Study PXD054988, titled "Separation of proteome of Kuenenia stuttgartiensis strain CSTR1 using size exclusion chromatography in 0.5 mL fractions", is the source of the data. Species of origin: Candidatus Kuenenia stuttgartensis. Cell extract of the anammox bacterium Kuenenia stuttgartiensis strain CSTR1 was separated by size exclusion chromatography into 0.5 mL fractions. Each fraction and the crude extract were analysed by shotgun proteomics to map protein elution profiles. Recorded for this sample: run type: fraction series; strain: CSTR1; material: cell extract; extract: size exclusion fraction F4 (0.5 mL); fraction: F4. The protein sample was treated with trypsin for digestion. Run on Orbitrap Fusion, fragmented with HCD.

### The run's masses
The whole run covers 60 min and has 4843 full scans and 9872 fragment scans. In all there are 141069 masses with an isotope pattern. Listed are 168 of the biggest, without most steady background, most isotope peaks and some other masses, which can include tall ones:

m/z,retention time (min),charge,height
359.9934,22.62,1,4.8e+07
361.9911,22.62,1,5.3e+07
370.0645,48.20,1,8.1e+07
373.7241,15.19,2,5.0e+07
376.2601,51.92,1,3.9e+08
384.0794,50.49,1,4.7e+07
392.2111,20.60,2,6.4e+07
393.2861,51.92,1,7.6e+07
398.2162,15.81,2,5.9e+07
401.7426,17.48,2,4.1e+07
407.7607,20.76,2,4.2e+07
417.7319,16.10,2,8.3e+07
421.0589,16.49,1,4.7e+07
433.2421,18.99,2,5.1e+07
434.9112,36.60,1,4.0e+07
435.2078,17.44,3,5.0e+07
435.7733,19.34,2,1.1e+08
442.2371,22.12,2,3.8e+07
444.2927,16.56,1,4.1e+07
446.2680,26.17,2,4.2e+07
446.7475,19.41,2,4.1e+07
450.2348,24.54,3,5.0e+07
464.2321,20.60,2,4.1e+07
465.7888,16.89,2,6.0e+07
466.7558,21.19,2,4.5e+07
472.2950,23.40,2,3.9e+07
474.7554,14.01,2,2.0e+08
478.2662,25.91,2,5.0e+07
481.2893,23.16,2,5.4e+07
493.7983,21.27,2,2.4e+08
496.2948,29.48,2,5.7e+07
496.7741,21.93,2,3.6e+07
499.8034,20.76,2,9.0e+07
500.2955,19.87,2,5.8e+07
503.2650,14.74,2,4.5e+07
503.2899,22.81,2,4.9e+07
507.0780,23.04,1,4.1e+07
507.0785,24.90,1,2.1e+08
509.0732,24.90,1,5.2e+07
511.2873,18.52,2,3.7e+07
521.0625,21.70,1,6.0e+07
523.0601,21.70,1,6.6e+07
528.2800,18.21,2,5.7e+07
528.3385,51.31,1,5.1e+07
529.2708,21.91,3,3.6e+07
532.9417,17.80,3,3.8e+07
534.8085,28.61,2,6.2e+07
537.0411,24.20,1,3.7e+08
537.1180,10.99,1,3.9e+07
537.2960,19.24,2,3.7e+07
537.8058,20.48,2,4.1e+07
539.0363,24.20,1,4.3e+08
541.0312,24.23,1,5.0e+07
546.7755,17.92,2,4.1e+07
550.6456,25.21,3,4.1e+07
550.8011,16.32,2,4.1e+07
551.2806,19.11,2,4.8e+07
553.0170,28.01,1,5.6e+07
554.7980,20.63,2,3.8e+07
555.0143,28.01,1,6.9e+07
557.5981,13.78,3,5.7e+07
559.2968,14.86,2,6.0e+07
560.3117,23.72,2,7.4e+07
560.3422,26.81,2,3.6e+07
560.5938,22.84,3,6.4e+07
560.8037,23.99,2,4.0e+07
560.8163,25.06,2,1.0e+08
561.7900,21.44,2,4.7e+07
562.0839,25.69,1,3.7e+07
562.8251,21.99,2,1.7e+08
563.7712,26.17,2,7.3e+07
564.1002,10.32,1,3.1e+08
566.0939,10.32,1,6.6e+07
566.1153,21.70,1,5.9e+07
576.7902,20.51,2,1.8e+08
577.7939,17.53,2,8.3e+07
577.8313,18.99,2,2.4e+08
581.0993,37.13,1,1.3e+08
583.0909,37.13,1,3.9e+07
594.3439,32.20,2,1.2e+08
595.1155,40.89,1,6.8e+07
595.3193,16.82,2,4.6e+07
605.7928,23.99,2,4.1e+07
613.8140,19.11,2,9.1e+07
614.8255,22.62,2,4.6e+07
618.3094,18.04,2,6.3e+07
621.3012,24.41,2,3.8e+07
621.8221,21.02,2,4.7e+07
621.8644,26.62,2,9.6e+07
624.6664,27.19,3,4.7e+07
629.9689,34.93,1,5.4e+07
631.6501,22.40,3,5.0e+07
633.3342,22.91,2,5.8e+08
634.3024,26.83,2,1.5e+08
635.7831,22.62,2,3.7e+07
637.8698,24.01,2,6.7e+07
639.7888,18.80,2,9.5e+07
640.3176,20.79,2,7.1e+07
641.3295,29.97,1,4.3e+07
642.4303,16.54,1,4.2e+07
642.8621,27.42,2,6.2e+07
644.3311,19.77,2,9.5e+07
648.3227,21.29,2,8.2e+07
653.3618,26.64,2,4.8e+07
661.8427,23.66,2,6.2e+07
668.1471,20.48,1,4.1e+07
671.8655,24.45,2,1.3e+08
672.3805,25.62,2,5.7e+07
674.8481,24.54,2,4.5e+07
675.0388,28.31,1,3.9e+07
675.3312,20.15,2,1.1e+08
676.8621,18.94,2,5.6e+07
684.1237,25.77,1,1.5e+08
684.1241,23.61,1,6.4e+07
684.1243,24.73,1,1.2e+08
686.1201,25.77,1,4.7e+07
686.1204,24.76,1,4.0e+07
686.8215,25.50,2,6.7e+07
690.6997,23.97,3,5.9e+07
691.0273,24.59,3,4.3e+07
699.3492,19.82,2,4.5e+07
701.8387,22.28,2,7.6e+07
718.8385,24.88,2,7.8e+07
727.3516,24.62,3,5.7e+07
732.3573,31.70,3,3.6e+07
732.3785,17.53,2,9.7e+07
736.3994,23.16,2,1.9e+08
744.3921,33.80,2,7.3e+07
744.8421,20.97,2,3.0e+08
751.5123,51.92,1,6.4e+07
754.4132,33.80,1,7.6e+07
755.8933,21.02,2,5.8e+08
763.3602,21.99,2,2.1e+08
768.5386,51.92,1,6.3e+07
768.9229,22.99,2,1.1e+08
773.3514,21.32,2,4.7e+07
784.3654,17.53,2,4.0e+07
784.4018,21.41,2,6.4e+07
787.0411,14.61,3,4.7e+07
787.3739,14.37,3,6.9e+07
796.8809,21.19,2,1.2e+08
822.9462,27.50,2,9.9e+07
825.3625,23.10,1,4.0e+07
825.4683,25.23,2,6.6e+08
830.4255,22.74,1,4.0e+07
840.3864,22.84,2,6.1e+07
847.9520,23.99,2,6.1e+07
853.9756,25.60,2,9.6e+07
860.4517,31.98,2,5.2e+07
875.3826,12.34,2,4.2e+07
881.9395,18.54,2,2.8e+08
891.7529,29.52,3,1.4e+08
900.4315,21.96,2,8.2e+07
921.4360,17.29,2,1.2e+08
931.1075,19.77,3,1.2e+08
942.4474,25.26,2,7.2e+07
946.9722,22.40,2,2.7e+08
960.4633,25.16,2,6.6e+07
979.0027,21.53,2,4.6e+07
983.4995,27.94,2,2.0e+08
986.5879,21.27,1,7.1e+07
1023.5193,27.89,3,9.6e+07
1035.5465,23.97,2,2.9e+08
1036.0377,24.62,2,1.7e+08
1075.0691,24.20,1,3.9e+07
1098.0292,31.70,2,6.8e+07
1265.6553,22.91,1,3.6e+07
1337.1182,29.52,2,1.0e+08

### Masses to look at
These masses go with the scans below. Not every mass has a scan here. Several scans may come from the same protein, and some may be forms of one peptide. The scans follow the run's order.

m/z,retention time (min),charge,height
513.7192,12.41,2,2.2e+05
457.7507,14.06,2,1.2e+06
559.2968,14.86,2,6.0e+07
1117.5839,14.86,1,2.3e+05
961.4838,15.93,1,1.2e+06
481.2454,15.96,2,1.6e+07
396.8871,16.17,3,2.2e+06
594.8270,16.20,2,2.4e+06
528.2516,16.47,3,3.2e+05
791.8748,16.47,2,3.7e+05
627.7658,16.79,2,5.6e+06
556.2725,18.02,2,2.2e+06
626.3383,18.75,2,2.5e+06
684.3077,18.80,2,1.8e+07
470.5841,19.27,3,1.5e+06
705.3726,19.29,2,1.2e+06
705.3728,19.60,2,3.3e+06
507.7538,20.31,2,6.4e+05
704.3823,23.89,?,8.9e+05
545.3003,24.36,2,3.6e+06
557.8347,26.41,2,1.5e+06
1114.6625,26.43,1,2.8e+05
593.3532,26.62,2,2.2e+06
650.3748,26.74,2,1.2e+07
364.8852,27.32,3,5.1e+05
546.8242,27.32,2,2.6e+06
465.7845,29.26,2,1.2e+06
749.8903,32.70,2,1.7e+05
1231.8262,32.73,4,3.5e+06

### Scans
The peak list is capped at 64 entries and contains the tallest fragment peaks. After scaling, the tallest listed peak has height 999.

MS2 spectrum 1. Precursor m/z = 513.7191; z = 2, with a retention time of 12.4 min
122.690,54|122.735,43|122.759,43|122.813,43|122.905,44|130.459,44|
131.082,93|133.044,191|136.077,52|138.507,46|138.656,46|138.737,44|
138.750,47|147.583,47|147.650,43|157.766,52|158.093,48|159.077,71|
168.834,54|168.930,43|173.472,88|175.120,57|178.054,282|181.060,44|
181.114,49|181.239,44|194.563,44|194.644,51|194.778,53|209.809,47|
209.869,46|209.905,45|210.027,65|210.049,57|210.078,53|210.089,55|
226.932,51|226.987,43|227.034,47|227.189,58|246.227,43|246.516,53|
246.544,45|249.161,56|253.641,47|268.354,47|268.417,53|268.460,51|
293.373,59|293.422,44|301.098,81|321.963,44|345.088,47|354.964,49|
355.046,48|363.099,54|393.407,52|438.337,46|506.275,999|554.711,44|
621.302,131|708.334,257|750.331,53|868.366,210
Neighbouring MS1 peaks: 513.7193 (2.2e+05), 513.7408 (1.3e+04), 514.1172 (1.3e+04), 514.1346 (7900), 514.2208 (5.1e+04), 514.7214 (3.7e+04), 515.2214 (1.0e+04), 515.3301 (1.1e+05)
Rank 1: GTC(cam)SDPAYR
Certainty: 0.99
Fragment assignments: [(131.082, "a2"), (133.044, "Imm-C(cam)"), (136.077, "Imm-Y"), (158.093, "y1-17"), (159.077, "b2"), (175.120, "y1"), (253.641, "y4^2"), (301.098, "b3-18"), (345.088, "int. C(cam)SD-18"), (363.099, "int. C(cam)SD"), (506.275, "y4"), (621.302, "y5"), (708.334, "y6"), (868.366, "y7")]

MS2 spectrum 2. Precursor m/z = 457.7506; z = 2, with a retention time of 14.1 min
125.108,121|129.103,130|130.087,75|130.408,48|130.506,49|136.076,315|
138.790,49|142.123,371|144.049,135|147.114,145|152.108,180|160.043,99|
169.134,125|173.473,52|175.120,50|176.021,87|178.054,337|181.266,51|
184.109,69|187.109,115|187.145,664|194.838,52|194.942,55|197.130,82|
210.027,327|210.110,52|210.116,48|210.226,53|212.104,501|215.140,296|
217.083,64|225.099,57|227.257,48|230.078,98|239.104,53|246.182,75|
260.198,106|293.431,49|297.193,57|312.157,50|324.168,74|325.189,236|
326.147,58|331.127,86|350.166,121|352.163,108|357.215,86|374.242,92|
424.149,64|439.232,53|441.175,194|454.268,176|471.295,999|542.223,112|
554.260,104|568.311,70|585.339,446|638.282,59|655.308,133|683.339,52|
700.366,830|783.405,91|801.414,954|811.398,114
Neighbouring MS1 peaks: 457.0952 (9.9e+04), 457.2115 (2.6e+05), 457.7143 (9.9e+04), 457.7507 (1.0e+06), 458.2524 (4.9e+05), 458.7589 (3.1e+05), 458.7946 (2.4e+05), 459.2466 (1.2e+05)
Rank 1: LTDNPNIK
Certainty: 0.99
Fragment assignments: [(129.103, "y1-18"), (130.087, "y1-17"), (147.114, "y1"), (184.109, "int. NP-28"), (187.145, "a2"), (197.130, "b2-18"), (212.104, "int. NP"), (215.140, "b2"), (217.083, "int. TD"), (230.078, "int. DN"), (260.198, "y2"), (312.157, "b3-18"), (325.189, "int. PNI"), (326.147, "int. NPN"), (331.127, "int. TDN"), (357.215, "y3-17"), (374.242, "y3"), (439.232, "int. NPNI"), (441.175, "int. DNPN"), (454.268, "y4-17"), (471.295, "y4"), (568.311, "y5-17"), (585.339, "y5"), (638.282, "b6-17"), (655.308, "b6"), (683.339, "y6-17"), (700.366, "y6"), (783.405, "y7-18"), (801.414, "y7")]

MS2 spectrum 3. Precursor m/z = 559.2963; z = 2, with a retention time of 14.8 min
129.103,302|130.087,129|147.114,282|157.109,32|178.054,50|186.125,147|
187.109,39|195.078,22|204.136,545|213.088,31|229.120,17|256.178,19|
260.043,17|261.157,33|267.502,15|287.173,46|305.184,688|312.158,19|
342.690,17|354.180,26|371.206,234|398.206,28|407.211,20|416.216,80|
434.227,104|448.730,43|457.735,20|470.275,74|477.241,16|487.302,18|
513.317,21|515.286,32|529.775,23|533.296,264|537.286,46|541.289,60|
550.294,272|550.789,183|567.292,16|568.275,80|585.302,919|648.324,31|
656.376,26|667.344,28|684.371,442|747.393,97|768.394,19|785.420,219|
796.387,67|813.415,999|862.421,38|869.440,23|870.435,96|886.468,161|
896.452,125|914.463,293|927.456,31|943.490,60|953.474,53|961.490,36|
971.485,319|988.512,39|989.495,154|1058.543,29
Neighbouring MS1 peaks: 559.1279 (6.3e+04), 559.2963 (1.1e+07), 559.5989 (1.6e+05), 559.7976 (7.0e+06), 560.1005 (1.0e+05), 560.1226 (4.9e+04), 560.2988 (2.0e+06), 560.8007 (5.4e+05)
Rank 1: RVDVDVETGK
Certainty: 0.99
Fragment assignments: [(129.103, "y1-18"), (130.087, "y1-17"), (147.114, "y1"), (186.125, "y2-18"), (187.109, "y2-17"), (204.136, "y2"), (229.120, "int. VE"), (256.178, "b2"), (287.173, "y3-18"), (305.184, "y3"), (342.690, "b6^2"), (354.180, "b3-17"), (371.206, "b3"), (398.206, "b7-18^2"), (407.211, "b7^2"), (416.216, "y4-18"), (434.227, "y4"), (448.730, "b8-18^2"), (457.735, "b8^2"), (470.275, "b4"), (477.241, "b9-18^2"), (515.286, "y5-18"), (533.296, "y5"), (550.294, "precursor-18^2"), (550.789, "precursor-17^2"), (567.292, "b5-18"), (568.275, "b5-17"), (585.302, "b5"), (648.324, "y6"), (656.376, "a6"), (667.344, "b6-17"), (684.371, "b6"), (747.393, "y7"), (785.420, "a7"), (796.387, "b7-17"), (813.415, "b7"), (862.421, "y8"), (886.468, "a8"), (896.452, "b8-18"), (914.463, "b8"), (943.490, "a9"), (953.474, "b9-18"), (961.490, "y9"), (971.485, "b9")]

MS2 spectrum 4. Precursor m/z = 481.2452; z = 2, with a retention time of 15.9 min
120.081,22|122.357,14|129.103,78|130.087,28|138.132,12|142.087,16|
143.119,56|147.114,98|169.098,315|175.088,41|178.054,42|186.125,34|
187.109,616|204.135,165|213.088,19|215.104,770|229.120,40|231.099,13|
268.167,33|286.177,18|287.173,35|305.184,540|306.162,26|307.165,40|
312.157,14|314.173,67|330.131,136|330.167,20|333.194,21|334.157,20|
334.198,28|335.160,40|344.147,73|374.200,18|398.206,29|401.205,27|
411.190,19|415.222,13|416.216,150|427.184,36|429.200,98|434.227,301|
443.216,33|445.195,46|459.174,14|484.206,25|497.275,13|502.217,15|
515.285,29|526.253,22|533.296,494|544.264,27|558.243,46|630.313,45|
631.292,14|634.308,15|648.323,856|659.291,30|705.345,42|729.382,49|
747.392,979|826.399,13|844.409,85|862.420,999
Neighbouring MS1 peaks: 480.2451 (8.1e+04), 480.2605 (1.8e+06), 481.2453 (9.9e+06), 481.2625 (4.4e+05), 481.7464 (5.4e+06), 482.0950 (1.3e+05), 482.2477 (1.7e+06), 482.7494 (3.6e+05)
Against scan 3, the neutral mass is about 156.10 Da lighter. Shared peaks include scan 3's y1, y2, y3, y4, y5, y6, y7 and y8. Shifted by that mass: that scan's b3 to 215.104 (b2 here), b4 to 314.173 (b3 here), b5 to 429.200 (b4 here).
Rank 1: VDVDVETGK
Certainty: 0.99
Fragment assignments: [(129.103, "y1-18"), (130.087, "y1-17"), (147.114, "y1"), (186.125, "y2-18"), (187.109, "a2"), (204.135, "y2"), (213.088, "int. ET-18"), (215.104, "b2"), (229.120, "int. VE"), (231.099, "int. ET"), (286.177, "a3"), (287.173, "y3-18"), (305.184, "y3"), (312.157, "int. VET-18"), (314.173, "b3"), (330.131, "int. DVD"), (330.167, "int. VET"), (344.147, "int. DVE"), (374.200, "y7^2"), (401.205, "a4"), (411.190, "b4-18"), (416.216, "y4-18"), (429.200, "b4"), (434.227, "y4"), (443.216, "int. VDVE"), (445.195, "int. DVET"), (515.285, "y5-18"), (533.296, "y5"), (630.313, "y6-18"), (631.292, "y6-17"), (648.323, "y6"), (729.382, "y7-18"), (747.392, "y7"), (844.409, "y8-18"), (862.420, "y8")]

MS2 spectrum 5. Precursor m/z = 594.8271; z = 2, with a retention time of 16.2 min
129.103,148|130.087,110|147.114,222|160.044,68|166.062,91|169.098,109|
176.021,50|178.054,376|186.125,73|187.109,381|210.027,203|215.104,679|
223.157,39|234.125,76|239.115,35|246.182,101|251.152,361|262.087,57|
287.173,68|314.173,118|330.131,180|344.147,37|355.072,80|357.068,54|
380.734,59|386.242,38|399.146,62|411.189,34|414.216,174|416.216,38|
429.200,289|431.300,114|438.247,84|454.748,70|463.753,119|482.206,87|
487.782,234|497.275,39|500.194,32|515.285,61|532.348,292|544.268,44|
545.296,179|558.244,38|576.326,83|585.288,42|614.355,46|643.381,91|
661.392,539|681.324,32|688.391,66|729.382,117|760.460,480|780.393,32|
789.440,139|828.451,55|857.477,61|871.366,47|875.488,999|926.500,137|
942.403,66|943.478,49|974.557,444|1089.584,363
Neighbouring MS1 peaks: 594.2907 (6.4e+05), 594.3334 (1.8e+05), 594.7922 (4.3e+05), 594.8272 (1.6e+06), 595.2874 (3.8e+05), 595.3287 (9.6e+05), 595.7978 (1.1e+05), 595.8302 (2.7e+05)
Against scan 4, the neutral mass is about 227.16 Da heavier. Recurring here: scan 4's b2, b3, b4 and y1. Shifted by that mass: scan 4's y2 to 431.300 (y4 here), y3 to 532.348 (y5 here), y4 to 661.392 (y6 here), y5 to 760.460 (y7 here), y6 to 875.488 (y8 here).
Rank 1: VDVDVETGKVK
Certainty: 0.99
Fragment assignments: [(129.103, "y1-18"), (130.087, "y1-17"), (147.114, "y1"), (186.125, "int. GK"), (187.109, "a2"), (215.104, "b2"), (246.182, "y2"), (287.173, "int. TGK"), (314.173, "b3"), (330.131, "int. DVD"), (344.147, "int. DVE"), (380.734, "y7^2"), (386.242, "int. TGKV"), (411.189, "b4-18"), (416.216, "int. ETGK"), (429.200, "b4"), (431.300, "y4"), (438.247, "y8^2"), (487.782, "y9^2"), (532.348, "y5"), (545.296, "y10^2"), (643.381, "y6-18"), (661.392, "y6"), (760.460, "y7"), (857.477, "y8-18"), (875.488, "y8"), (943.478, "b9"), (974.557, "y9"), (1089.584, "y10")]
Likely co-fragmented peptide: TC(cam)HTLEEAVK, 2+, precursor 594.29. Ions: b2 262.087, b3 399.146, b4 500.194, y6 688.391, y7 789.440, b7 871.366, y8 926.500, b8 942.403

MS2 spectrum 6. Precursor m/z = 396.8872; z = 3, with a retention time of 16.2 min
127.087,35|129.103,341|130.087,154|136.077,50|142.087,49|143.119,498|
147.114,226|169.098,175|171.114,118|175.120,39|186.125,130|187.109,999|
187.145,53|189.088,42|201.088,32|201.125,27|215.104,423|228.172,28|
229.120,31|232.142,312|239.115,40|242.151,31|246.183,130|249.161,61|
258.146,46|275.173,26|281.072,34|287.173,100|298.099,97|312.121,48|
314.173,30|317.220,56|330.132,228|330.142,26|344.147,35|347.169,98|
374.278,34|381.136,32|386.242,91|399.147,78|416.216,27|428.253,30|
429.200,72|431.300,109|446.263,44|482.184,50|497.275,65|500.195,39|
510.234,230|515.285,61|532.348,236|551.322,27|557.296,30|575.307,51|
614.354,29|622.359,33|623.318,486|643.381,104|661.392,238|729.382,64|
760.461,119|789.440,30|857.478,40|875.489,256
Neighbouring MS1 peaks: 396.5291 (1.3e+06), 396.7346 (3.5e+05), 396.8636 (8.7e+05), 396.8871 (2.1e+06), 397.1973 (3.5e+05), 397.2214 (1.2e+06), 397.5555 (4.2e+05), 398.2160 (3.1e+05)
Same neutral mass as scan 5, in a different charge state and at about the same time. Recurring here: scan 5's b4, y1, y2, y4, y5, y6, y7 and y8.
Rank 1: VDVDVETGKVK
Certainty: 0.99
Fragment assignments: [(129.103, "y1-18"), (130.087, "y1-17"), (147.114, "y1"), (186.125, "int. GK"), (187.109, "a2"), (201.125, "int. VE-28"), (215.104, "b2"), (228.172, "y2-18"), (229.120, "int. VE"), (246.183, "y2"), (287.173, "int. TGK"), (314.173, "b3"), (330.132, "int. DVD"), (344.147, "int. DVE"), (374.278, "y3"), (386.242, "int. TGKV"), (416.216, "int. ETGK"), (429.200, "b4"), (431.300, "y4"), (532.348, "y5"), (643.381, "y6-18"), (661.392, "y6"), (760.461, "y7"), (857.478, "y8-18"), (875.489, "y8")]

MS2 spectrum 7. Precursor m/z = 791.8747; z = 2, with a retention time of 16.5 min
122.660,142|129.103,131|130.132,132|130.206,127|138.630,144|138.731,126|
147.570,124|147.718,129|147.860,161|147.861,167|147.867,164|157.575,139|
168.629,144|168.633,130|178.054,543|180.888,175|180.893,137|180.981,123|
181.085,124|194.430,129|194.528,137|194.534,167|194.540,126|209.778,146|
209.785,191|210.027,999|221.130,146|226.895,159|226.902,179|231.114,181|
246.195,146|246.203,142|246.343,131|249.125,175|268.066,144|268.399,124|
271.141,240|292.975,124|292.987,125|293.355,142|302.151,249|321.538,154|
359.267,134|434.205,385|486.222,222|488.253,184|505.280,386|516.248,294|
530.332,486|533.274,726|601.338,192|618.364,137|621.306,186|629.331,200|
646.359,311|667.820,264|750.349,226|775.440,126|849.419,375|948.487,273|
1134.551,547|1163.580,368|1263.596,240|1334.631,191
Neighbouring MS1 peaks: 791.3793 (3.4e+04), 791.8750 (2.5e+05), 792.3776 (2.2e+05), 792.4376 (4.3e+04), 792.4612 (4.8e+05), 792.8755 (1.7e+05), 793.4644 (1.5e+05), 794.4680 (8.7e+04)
Rank 1: FTAEGEVVEC(cam)KGEK
Certainty: 0.99
Fragment assignments: [(129.103, "y1-18"), (221.130, "a2"), (231.114, "b2-18"), (249.125, "b2"), (302.151, "b3-18"), (621.306, "y5"), (667.820, "y12^2"), (750.349, "y6"), (849.419, "y7"), (948.487, "y8"), (1134.551, "y10"), (1263.596, "y11"), (1334.631, "y12")]

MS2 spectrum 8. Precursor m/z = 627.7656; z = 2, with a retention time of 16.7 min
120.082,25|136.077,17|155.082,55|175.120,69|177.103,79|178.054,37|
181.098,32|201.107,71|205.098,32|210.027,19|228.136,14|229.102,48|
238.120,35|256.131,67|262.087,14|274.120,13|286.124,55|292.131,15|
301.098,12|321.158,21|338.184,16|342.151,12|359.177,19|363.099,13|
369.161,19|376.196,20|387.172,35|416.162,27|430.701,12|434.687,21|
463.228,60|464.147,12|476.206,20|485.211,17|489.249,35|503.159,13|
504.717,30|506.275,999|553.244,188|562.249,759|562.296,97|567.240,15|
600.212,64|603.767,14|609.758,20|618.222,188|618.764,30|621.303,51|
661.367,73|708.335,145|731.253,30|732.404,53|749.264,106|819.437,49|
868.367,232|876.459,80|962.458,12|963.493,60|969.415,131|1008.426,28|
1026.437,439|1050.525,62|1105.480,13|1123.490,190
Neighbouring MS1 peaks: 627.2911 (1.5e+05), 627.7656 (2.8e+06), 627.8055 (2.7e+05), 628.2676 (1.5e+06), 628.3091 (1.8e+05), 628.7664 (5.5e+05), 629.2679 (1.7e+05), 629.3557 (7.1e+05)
Relative to scan 1, this peptide measures about 228.09 Da heavier. Recurring here: that scan's y1, y4, y5, y6 and y7. Shifted by that mass: that scan's b2 to 387.172 (b4 here).
Rank 1: MPGTC(cam)SDPAYR
Certainty: 0.99
Fragment assignments: [(136.077, "Imm-Y"), (155.082, "int. PG"), (175.120, "y1"), (201.107, "a2"), (229.102, "b2"), (238.120, "int. PGT-18"), (256.131, "int. PGT"), (262.087, "int. TC(cam)"), (286.124, "b3"), (321.158, "y2-17"), (338.184, "y2"), (359.177, "a4"), (363.099, "int. C(cam)SD"), (369.161, "b4-18"), (387.172, "b4"), (416.162, "int. PGTC(cam)"), (434.687, "y7^2"), (464.147, "int. TC(cam)SD"), (476.206, "y8-18^2"), (485.211, "y8^2"), (489.249, "y4-17"), (504.717, "y9-18^2"), (506.275, "y4"), (553.244, "y10-18^2"), (562.249, "y10^2"), (618.222, "int. PGTC(cam)SD"), (618.764, "precursor-18^2"), (621.303, "y5"), (708.335, "y6"), (731.253, "b7-18"), (749.264, "b7"), (868.367, "y7"), (969.415, "y8"), (1008.426, "y9-18"), (1026.437, "y9"), (1105.480, "y10-18"), (1123.490, "y10")]

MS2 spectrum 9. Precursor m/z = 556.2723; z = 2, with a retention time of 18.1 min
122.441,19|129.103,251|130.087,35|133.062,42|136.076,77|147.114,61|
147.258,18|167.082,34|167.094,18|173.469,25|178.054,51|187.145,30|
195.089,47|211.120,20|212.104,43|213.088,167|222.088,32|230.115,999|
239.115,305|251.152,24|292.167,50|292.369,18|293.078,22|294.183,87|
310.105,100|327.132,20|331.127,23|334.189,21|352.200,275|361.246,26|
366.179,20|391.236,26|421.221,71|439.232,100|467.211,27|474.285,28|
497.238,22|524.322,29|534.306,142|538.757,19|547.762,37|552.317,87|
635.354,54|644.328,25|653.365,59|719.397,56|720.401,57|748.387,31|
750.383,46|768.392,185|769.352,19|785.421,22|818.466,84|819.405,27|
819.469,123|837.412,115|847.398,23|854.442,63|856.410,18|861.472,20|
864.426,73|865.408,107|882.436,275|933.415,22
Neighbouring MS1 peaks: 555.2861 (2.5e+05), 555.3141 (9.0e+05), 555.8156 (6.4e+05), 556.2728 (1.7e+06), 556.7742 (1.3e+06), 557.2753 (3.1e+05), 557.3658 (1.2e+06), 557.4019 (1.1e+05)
Rank 1: THLSLTDNPN
Certainty: 0.99
Fragment assignments: [(133.062, "y1"), (211.120, "a2"), (212.104, "y2-18"), (213.088, "y2-17"), (230.115, "y2"), (239.115, "b2"), (251.152, "int. HL"), (327.132, "y3-17"), (331.127, "int. TDN"), (334.189, "b3-18"), (352.200, "b3"), (421.221, "b4-18"), (439.232, "b4"), (497.238, "y9-17^2"), (524.322, "a5"), (534.306, "b5-18"), (547.762, "precursor-17^2"), (552.317, "b5"), (635.354, "b6-18"), (653.365, "b6"), (750.383, "b7-18"), (768.392, "b7"), (854.442, "a8"), (856.410, "y8-17"), (864.426, "b8-18"), (865.408, "b8-17"), (882.436, "b8")]

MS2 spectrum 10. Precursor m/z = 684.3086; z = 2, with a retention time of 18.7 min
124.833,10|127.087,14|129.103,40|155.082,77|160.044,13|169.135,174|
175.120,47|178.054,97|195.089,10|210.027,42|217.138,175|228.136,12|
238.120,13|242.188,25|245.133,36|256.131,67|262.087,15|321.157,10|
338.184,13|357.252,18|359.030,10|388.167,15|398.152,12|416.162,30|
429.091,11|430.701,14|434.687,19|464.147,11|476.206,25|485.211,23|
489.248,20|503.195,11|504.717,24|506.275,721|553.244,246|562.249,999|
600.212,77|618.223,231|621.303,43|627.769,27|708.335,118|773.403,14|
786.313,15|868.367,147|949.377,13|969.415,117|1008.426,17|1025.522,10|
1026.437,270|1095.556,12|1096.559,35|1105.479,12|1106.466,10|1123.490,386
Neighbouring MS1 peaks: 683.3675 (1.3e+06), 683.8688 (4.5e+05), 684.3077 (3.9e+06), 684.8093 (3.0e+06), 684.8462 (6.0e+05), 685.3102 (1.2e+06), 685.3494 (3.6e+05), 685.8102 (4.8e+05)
Against scan 8, the neutral mass is about 113.09 Da heavier. Recurring here: that scan's y6, y7, y7^2, y8, y8^2, y9, y10 and y10^2.
Rank 1: LMPGTC(cam)SDPAYR
Certainty: 0.99
Fragment assignments: [(127.087, "int. PG-28"), (155.082, "int. PG"), (175.120, "y1"), (217.138, "a2"), (238.120, "int. PGT-18"), (245.133, "b2"), (256.131, "int. PGT"), (262.087, "int. TC(cam)"), (321.157, "y2-17"), (338.184, "y2"), (416.162, "int. PGTC(cam)"), (434.687, "y7^2"), (464.147, "int. TC(cam)SD"), (476.206, "y8-18^2"), (485.211, "y8^2"), (489.248, "y4-17"), (503.195, "int. PGTC(cam)S"), (504.717, "y9-18^2"), (506.275, "y4"), (553.244, "y10-18^2"), (562.249, "y10^2"), (618.223, "int. PGTC(cam)SD"), (621.303, "y5"), (627.769, "y11^2"), (708.335, "y6"), (868.367, "y7"), (969.415, "y8"), (1008.426, "y9-18"), (1026.437, "y9"), (1105.479, "y10-18"), (1106.466, "y10-17"), (1123.490, "y10")]

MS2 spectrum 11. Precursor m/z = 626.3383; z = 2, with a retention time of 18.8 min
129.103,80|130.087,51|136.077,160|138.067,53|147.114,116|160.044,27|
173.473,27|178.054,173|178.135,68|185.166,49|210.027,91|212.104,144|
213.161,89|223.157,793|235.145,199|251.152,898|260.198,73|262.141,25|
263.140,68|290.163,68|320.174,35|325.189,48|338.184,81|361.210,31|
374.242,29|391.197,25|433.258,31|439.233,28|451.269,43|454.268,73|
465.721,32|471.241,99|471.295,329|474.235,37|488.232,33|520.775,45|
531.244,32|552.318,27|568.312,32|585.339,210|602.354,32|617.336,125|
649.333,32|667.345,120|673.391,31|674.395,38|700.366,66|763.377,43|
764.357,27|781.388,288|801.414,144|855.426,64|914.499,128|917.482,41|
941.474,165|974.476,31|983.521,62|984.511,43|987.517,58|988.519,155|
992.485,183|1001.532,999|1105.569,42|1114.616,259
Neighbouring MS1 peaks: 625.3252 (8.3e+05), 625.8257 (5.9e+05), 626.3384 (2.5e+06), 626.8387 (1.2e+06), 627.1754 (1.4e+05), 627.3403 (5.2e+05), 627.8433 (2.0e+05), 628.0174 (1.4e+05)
Against scan 2, the neutral mass is about 337.18 Da heavier. Shared peaks include scan 2's y1, y2, y3, y4, y5, y6 and y7. Shifted by that mass: scan 2's b2 to 552.318 (b5 here), b6 to 992.485 (b9 here).
Rank 1: HLSLTDNPNIK
Certainty: 0.99
Fragment assignments: [(129.103, "y1-18"), (130.087, "y1-17"), (147.114, "y1"), (212.104, "int. NP"), (223.157, "a2"), (251.152, "b2"), (260.198, "y2"), (320.174, "b3-18"), (325.189, "int. PNI"), (338.184, "b3"), (374.242, "y3"), (391.197, "b7^2"), (433.258, "b4-18"), (439.233, "int. NPNI"), (451.269, "b4"), (454.268, "y4-17"), (471.295, "y4"), (488.232, "b9-17^2"), (552.318, "b5"), (568.312, "y5-17"), (585.339, "y5"), (617.336, "precursor-18^2"), (649.333, "b6-18"), (667.345, "b6"), (700.366, "y6"), (763.377, "b7-18"), (764.357, "b7-17"), (781.388, "b7"), (801.414, "y7"), (914.499, "y8"), (974.476, "b9-18"), (983.521, "y9-18"), (984.511, "y9-17"), (992.485, "b9"), (1001.532, "y9"), (1105.569, "b10"), (1114.616, "y10")]

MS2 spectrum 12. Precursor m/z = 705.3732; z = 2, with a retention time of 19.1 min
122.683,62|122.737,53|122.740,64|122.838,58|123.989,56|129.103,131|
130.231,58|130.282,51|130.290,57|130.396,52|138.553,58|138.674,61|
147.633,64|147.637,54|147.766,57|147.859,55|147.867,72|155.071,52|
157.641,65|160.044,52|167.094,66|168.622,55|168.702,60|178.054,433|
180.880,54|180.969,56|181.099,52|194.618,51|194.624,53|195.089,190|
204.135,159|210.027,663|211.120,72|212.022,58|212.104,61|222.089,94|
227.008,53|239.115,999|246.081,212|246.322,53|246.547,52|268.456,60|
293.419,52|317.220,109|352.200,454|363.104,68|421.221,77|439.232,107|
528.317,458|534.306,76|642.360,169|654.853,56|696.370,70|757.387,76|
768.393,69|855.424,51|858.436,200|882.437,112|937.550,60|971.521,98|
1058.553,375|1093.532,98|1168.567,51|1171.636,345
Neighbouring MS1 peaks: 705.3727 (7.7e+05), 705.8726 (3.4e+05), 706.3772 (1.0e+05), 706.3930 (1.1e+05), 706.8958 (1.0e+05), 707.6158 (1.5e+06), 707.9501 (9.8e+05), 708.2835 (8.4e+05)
Rank 1: unassigned

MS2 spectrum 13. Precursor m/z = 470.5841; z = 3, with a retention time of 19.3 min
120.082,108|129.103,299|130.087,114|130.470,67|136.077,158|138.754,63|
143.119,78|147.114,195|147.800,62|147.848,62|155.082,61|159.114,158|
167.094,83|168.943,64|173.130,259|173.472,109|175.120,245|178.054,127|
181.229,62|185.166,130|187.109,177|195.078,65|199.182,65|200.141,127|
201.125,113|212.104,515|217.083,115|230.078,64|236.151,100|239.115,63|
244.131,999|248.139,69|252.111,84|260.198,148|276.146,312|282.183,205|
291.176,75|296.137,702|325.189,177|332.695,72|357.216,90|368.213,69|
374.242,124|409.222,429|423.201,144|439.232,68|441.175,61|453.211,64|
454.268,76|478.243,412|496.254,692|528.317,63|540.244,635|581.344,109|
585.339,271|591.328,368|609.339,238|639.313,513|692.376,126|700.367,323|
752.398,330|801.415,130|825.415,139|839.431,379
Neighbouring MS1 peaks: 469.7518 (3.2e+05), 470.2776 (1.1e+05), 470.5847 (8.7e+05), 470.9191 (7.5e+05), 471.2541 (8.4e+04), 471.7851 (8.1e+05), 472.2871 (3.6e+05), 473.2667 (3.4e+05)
Compared with scan 11, the neutral mass is about 158.07 Da heavier. The peaks in common include scan 11's y1, y2, y3, y5, y6 and y7. Shifted by that mass: scan 11's b2 to 409.222 (b3 here), b3 to 496.254 (b4 here), b4 to 609.339 (b5 here), b6 to 825.415 (b7 here).
Rank 1: (cam)-THLSLTDNPNIK
Certainty: 0.55
Also possible: TH(cam)LSLTDNPNIK (prob. 0.15); something unlisted (prob. 0.30)
Same sequence; the site is what is uncertain.
Fragment assignments (best match): [(129.103, "y1-18"), (130.087, "y1-17"), (147.114, "y1"), (236.151, "y4^2"), (260.198, "y2"), (296.137, "b2"), (325.189, "int. PNI"), (357.216, "y3-17"), (374.242, "y3"), (409.222, "b3"), (439.232, "int. NPNI"), (441.175, "int. DNPN"), (454.268, "y4-17"), (478.243, "b4-18"), (496.254, "b4"), (581.344, "a5"), (585.339, "y5"), (591.328, "b5-18"), (609.339, "b5"), (692.376, "b6-18"), (700.367, "y6"), (801.415, "y7"), (825.415, "b7")]

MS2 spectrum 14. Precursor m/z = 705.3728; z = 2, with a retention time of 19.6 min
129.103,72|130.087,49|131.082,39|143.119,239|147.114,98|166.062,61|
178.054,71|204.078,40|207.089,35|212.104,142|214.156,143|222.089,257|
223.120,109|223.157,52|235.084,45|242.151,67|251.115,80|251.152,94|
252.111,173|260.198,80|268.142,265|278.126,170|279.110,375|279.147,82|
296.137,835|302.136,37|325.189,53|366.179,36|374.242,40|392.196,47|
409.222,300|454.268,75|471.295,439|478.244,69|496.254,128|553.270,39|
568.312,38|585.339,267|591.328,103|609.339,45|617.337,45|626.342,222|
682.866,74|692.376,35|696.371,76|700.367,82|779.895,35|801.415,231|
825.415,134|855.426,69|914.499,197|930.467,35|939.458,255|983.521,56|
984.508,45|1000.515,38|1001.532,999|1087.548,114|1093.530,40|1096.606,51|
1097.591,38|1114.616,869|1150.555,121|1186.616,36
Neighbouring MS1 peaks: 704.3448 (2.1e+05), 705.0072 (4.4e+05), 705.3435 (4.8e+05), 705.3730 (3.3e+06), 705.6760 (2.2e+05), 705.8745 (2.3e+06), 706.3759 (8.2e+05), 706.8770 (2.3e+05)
Against scan 11, this peptide measures about 158.07 Da heavier. Shared peaks include scan 11's y3, y4, y5, y6, y7, y8, y9 and y10. Moved by the same mass: that scan's b2 to 409.222 (b3 here), b3 to 496.254 (b4 here), b4 to 609.339 (b5 here), b6 to 825.415 (b7 here), b7 to 939.458 (b8 here).
Rank 1: (cam)-THLSLTDNPNIK
Certainty: 0.80
Also possible: TH(cam)LSLTDNPNIK (prob. 0.05); something unlisted (prob. 0.15)
Same sequence; the site is what is uncertain.
Fragment assignments (best match): [(129.103, "y1-18"), (130.087, "y1-17"), (131.082, "a1"), (147.114, "y1"), (212.104, "int. NP"), (223.157, "int. HL-28"), (251.152, "int. HL"), (260.198, "y2"), (268.142, "a2"), (278.126, "b2-18"), (296.137, "b2"), (325.189, "int. PNI"), (374.242, "y3"), (409.222, "b3"), (454.268, "y4-17"), (471.295, "y4"), (478.244, "b4-18"), (496.254, "b4"), (568.312, "y5-17"), (585.339, "y5"), (591.328, "b5-18"), (609.339, "b5"), (617.337, "y11-18^2"), (626.342, "y11^2"), (692.376, "b6-18"), (696.371, "precursor-18^2"), (700.367, "y6"), (801.415, "y7"), (825.415, "b7"), (914.499, "y8"), (939.458, "b8"), (983.521, "y9-18"), (984.508, "y9-17"), (1001.532, "y9"), (1096.606, "y10-18"), (1097.591, "y10-17"), (1114.616, "y10"), (1150.555, "b10")]

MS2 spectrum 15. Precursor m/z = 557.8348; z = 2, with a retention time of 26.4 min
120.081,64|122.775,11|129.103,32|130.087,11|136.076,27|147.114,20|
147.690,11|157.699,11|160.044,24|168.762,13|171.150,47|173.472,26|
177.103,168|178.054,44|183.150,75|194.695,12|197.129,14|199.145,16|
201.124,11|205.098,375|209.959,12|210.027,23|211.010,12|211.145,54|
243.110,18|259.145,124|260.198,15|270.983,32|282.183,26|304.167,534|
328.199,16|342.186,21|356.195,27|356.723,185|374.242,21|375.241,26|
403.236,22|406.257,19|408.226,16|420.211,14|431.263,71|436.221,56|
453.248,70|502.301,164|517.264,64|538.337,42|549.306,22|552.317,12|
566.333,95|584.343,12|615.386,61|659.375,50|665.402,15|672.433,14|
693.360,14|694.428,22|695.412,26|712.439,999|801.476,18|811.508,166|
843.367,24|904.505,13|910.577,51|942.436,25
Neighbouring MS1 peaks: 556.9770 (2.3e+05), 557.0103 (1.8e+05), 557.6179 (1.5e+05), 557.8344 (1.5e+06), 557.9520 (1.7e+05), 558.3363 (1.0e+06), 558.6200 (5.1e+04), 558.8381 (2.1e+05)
Rank 1: GFVVPIAGNIK
Certainty: 0.99
Fragment assignments: [(120.081, "Imm-F"), (129.103, "y1-18"), (130.087, "y1-17"), (147.114, "y1"), (171.150, "int. VV-28"), (177.103, "a2"), (183.150, "int. PI-28"), (197.129, "int. VP"), (199.145, "int. VV"), (205.098, "b2"), (211.145, "int. PI"), (243.110, "int. AGN"), (260.198, "y2"), (282.183, "int. PIA"), (304.167, "b3"), (356.195, "int. IAGN"), (356.723, "y7^2"), (374.242, "y3"), (375.241, "a4"), (403.236, "b4"), (406.257, "y8^2"), (431.263, "y4"), (453.248, "int. PIAGN"), (502.301, "y5"), (566.333, "int. PIAGNI"), (615.386, "y6"), (695.412, "y7-17"), (712.439, "y7"), (811.508, "y8"), (910.577, "y9")]

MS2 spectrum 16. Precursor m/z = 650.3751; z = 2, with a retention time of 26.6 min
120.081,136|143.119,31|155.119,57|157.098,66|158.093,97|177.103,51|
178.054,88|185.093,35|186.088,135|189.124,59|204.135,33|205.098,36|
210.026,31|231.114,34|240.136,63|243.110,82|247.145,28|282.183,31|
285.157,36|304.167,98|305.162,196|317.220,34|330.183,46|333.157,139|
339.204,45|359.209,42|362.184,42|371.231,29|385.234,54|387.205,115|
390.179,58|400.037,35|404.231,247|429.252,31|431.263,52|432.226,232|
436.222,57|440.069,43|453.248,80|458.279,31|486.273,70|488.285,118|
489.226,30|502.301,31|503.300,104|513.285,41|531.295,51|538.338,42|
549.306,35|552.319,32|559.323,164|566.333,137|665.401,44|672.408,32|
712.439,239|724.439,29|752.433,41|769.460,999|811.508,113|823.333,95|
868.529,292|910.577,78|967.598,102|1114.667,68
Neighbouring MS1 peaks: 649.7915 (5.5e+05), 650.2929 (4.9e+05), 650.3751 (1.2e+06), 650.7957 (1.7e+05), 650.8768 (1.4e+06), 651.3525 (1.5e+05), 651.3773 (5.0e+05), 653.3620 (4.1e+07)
Rank 1: no confident match

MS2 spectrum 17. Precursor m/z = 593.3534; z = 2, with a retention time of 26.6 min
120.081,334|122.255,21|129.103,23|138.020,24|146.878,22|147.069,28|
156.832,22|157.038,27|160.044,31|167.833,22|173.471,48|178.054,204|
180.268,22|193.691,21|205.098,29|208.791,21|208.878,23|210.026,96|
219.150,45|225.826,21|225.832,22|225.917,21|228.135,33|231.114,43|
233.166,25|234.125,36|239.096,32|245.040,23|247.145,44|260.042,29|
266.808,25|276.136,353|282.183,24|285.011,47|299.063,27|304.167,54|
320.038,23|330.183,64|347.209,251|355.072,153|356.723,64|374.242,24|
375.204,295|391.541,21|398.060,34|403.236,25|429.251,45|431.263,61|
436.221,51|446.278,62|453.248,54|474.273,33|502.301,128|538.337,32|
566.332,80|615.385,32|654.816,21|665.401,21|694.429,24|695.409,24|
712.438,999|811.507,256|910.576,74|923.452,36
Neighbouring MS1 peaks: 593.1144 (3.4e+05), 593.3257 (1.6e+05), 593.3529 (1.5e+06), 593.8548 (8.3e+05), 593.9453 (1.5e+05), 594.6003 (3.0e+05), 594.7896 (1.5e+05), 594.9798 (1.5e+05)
Relative to scan 15, this peptide measures about 71.04 Da heavier. Recurring here: that scan's y3, y4, y5, y6, y7, y7^2, y8 and y9. Moved by the same mass: that scan's b2 to 276.136 (b3 here), b3 to 375.204 (b4 here), b4 to 474.273 (b5 here).
Rank 1: AGFVVPIAGNIK
Certainty: 0.99
Fragment assignments: [(120.081, "Imm-F"), (129.103, "y1-18"), (205.098, "int. GF"), (219.150, "int. FV-28"), (228.135, "int. NI"), (247.145, "int. FV"), (276.136, "b3"), (282.183, "int. PIA"), (304.167, "int. GFV"), (347.209, "a4"), (356.723, "y7^2"), (374.242, "y3"), (375.204, "b4"), (403.236, "int. GFVV"), (431.263, "y4"), (446.278, "a5"), (453.248, "int. PIAGN"), (474.273, "b5"), (502.301, "y5"), (566.332, "int. PIAGNI"), (615.385, "y6"), (695.409, "y7-17"), (712.438, "y7"), (811.507, "y8"), (910.576, "y9")]

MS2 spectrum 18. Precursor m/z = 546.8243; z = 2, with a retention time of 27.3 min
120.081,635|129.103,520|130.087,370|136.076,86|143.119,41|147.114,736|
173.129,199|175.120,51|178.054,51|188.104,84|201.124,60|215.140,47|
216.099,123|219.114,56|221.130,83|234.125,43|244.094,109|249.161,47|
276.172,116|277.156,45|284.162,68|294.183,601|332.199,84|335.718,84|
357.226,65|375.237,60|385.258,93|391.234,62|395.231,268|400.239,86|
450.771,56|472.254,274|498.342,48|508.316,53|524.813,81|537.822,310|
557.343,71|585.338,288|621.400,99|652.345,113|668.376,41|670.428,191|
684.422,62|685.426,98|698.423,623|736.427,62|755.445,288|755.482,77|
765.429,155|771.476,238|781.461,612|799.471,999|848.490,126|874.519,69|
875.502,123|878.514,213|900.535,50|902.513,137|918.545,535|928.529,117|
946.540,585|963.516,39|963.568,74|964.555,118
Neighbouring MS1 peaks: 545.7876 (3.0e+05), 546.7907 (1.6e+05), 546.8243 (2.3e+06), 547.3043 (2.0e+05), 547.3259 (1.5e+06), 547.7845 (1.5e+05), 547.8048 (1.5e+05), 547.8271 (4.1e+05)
Rank 1: SIRDILTFK
Certainty: 0.99
Fragment assignments: [(120.081, "Imm-F"), (129.103, "y1-18"), (130.087, "y1-17"), (147.114, "y1"), (173.129, "a2"), (201.124, "b2"), (215.140, "int. LT"), (276.172, "y2-18"), (277.156, "y2-17"), (294.183, "y2"), (357.226, "b3"), (391.234, "b7-18^2"), (395.231, "y3"), (400.239, "b7^2"), (472.254, "b4"), (508.316, "y4"), (537.822, "precursor-18^2"), (557.343, "a5"), (585.338, "b5"), (621.400, "y5"), (670.428, "a6"), (698.423, "b6"), (736.427, "y6"), (771.476, "a7"), (781.461, "b7-18"), (799.471, "b7"), (874.519, "y7-18"), (875.502, "y7-17"), (918.545, "a8"), (928.529, "b8-18"), (946.540, "b8")]

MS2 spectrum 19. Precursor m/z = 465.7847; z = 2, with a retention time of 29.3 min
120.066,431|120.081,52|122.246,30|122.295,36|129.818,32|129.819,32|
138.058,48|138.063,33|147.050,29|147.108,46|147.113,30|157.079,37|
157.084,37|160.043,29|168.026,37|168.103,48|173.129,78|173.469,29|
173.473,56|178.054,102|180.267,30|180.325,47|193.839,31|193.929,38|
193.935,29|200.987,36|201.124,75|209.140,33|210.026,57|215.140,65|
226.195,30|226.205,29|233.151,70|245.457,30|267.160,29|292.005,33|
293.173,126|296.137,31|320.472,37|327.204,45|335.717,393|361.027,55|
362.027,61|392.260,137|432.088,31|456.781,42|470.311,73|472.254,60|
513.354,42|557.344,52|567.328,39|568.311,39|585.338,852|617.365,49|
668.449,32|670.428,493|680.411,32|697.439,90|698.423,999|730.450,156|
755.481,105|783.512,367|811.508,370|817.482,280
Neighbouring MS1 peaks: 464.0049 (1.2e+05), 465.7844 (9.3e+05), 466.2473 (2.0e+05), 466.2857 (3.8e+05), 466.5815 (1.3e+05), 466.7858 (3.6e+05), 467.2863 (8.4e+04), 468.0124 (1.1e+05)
Rank 1: LSIRDILT
Certainty: 0.99
Fragment assignments: [(120.066, "y1"), (173.129, "a2"), (201.124, "b2"), (215.140, "y2-18"), (233.151, "y2"), (293.173, "b5^2"), (456.781, "precursor-18^2"), (470.311, "b4"), (472.254, "int. SIRD"), (557.344, "a5"), (567.328, "b5-18"), (568.311, "b5-17"), (585.338, "b5"), (617.365, "y5"), (670.428, "a6"), (680.411, "b6-18"), (698.423, "b6"), (730.450, "y6"), (783.512, "a7"), (811.508, "b7"), (817.482, "y7")]

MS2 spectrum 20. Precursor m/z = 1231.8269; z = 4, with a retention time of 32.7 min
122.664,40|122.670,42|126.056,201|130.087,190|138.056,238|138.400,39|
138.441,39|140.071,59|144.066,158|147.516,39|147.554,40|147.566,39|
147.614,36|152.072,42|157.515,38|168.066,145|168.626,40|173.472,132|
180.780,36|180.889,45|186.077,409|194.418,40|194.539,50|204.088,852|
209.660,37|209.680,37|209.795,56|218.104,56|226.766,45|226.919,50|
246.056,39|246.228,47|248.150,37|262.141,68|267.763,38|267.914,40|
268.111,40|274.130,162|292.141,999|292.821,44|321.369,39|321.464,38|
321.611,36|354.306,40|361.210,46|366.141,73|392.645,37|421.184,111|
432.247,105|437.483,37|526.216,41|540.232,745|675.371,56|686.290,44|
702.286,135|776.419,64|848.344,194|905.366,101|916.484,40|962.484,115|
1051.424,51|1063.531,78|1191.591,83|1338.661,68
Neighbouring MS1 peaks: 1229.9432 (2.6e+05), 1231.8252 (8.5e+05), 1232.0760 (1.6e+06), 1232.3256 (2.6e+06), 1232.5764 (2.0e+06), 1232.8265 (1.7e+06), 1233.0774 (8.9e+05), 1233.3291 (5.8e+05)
Rank 1: none found

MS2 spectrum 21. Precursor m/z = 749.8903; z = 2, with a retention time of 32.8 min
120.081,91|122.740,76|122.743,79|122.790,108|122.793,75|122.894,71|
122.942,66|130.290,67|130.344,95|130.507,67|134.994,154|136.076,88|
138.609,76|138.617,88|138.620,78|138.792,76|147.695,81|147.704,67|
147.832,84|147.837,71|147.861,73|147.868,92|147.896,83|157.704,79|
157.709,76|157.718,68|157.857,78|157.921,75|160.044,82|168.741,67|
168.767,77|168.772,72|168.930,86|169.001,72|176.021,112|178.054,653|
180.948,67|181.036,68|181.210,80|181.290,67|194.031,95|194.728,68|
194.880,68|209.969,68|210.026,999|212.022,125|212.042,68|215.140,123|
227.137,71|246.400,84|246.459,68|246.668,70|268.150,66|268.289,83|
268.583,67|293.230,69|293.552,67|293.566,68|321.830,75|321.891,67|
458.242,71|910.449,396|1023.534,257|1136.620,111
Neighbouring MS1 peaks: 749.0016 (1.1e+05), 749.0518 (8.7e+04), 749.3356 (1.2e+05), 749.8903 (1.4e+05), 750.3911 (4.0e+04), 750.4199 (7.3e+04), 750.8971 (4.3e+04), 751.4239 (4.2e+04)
Rank 1: no reliable match

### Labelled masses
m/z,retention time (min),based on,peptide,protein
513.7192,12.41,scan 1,GTC(cam)SDPAYR,ftsH
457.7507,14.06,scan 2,LTDNPNIK,ftsH
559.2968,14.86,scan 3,RVDVDVETGK,ftsH
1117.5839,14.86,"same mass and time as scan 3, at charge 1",RVDVDVETGK,ftsH
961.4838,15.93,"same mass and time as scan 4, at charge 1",VDVDVETGK,ftsH
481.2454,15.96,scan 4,VDVDVETGK,ftsH
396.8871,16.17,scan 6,VDVDVETGKVK,ftsH
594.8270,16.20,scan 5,VDVDVETGKVK,ftsH
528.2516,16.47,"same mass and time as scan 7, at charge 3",FTAEGEVVEC(cam)KGEK,Putative beta-lactamase-inhibitor-like PepSY-like domain-containing protein (Q1PYA3)
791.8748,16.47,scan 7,FTAEGEVVEC(cam)KGEK,Putative beta-lactamase-inhibitor-like PepSY-like domain-containing protein (Q1PYA3)
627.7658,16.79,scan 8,MPGTC(cam)SDPAYR,ftsH
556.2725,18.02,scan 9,THLSLTDNPN,ftsH
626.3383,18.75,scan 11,HLSLTDNPNIK,ftsH
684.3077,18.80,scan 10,LMPGTC(cam)SDPAYR,ftsH
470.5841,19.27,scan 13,(cam)-THLSLTDNPNIK (uncertain),"ftsH, if the peptide is right"
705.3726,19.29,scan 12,unlabelled,-
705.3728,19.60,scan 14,(cam)-THLSLTDNPNIK (site uncertain),ftsH
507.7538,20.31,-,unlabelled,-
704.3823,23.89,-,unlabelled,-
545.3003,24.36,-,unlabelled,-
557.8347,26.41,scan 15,GFVVPIAGNIK,ftsH
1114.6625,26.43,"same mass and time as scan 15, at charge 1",GFVVPIAGNIK,ftsH
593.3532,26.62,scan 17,AGFVVPIAGNIK,ftsH
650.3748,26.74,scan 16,unlabelled,-
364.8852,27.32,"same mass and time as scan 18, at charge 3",SIRDILTFK,ftsH
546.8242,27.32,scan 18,SIRDILTFK,ftsH
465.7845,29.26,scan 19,LSIRDILT,ftsH
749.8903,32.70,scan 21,unlabelled,-
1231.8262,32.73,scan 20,unlabelled,-

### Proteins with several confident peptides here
- Scans 1, 2, 3, 4, 5, 6, 8, 9, 10, 11, 14, 15, 17, 18 and 19: 14 peptides of Formate--tetrahydrofolate ligase (ftsH, Q1PUK7, Kuenenia stuttgartiensis). These scans cover residues 519-530, 538-547 and 549-584 of its 587 residues. Scan 13 may belong here too.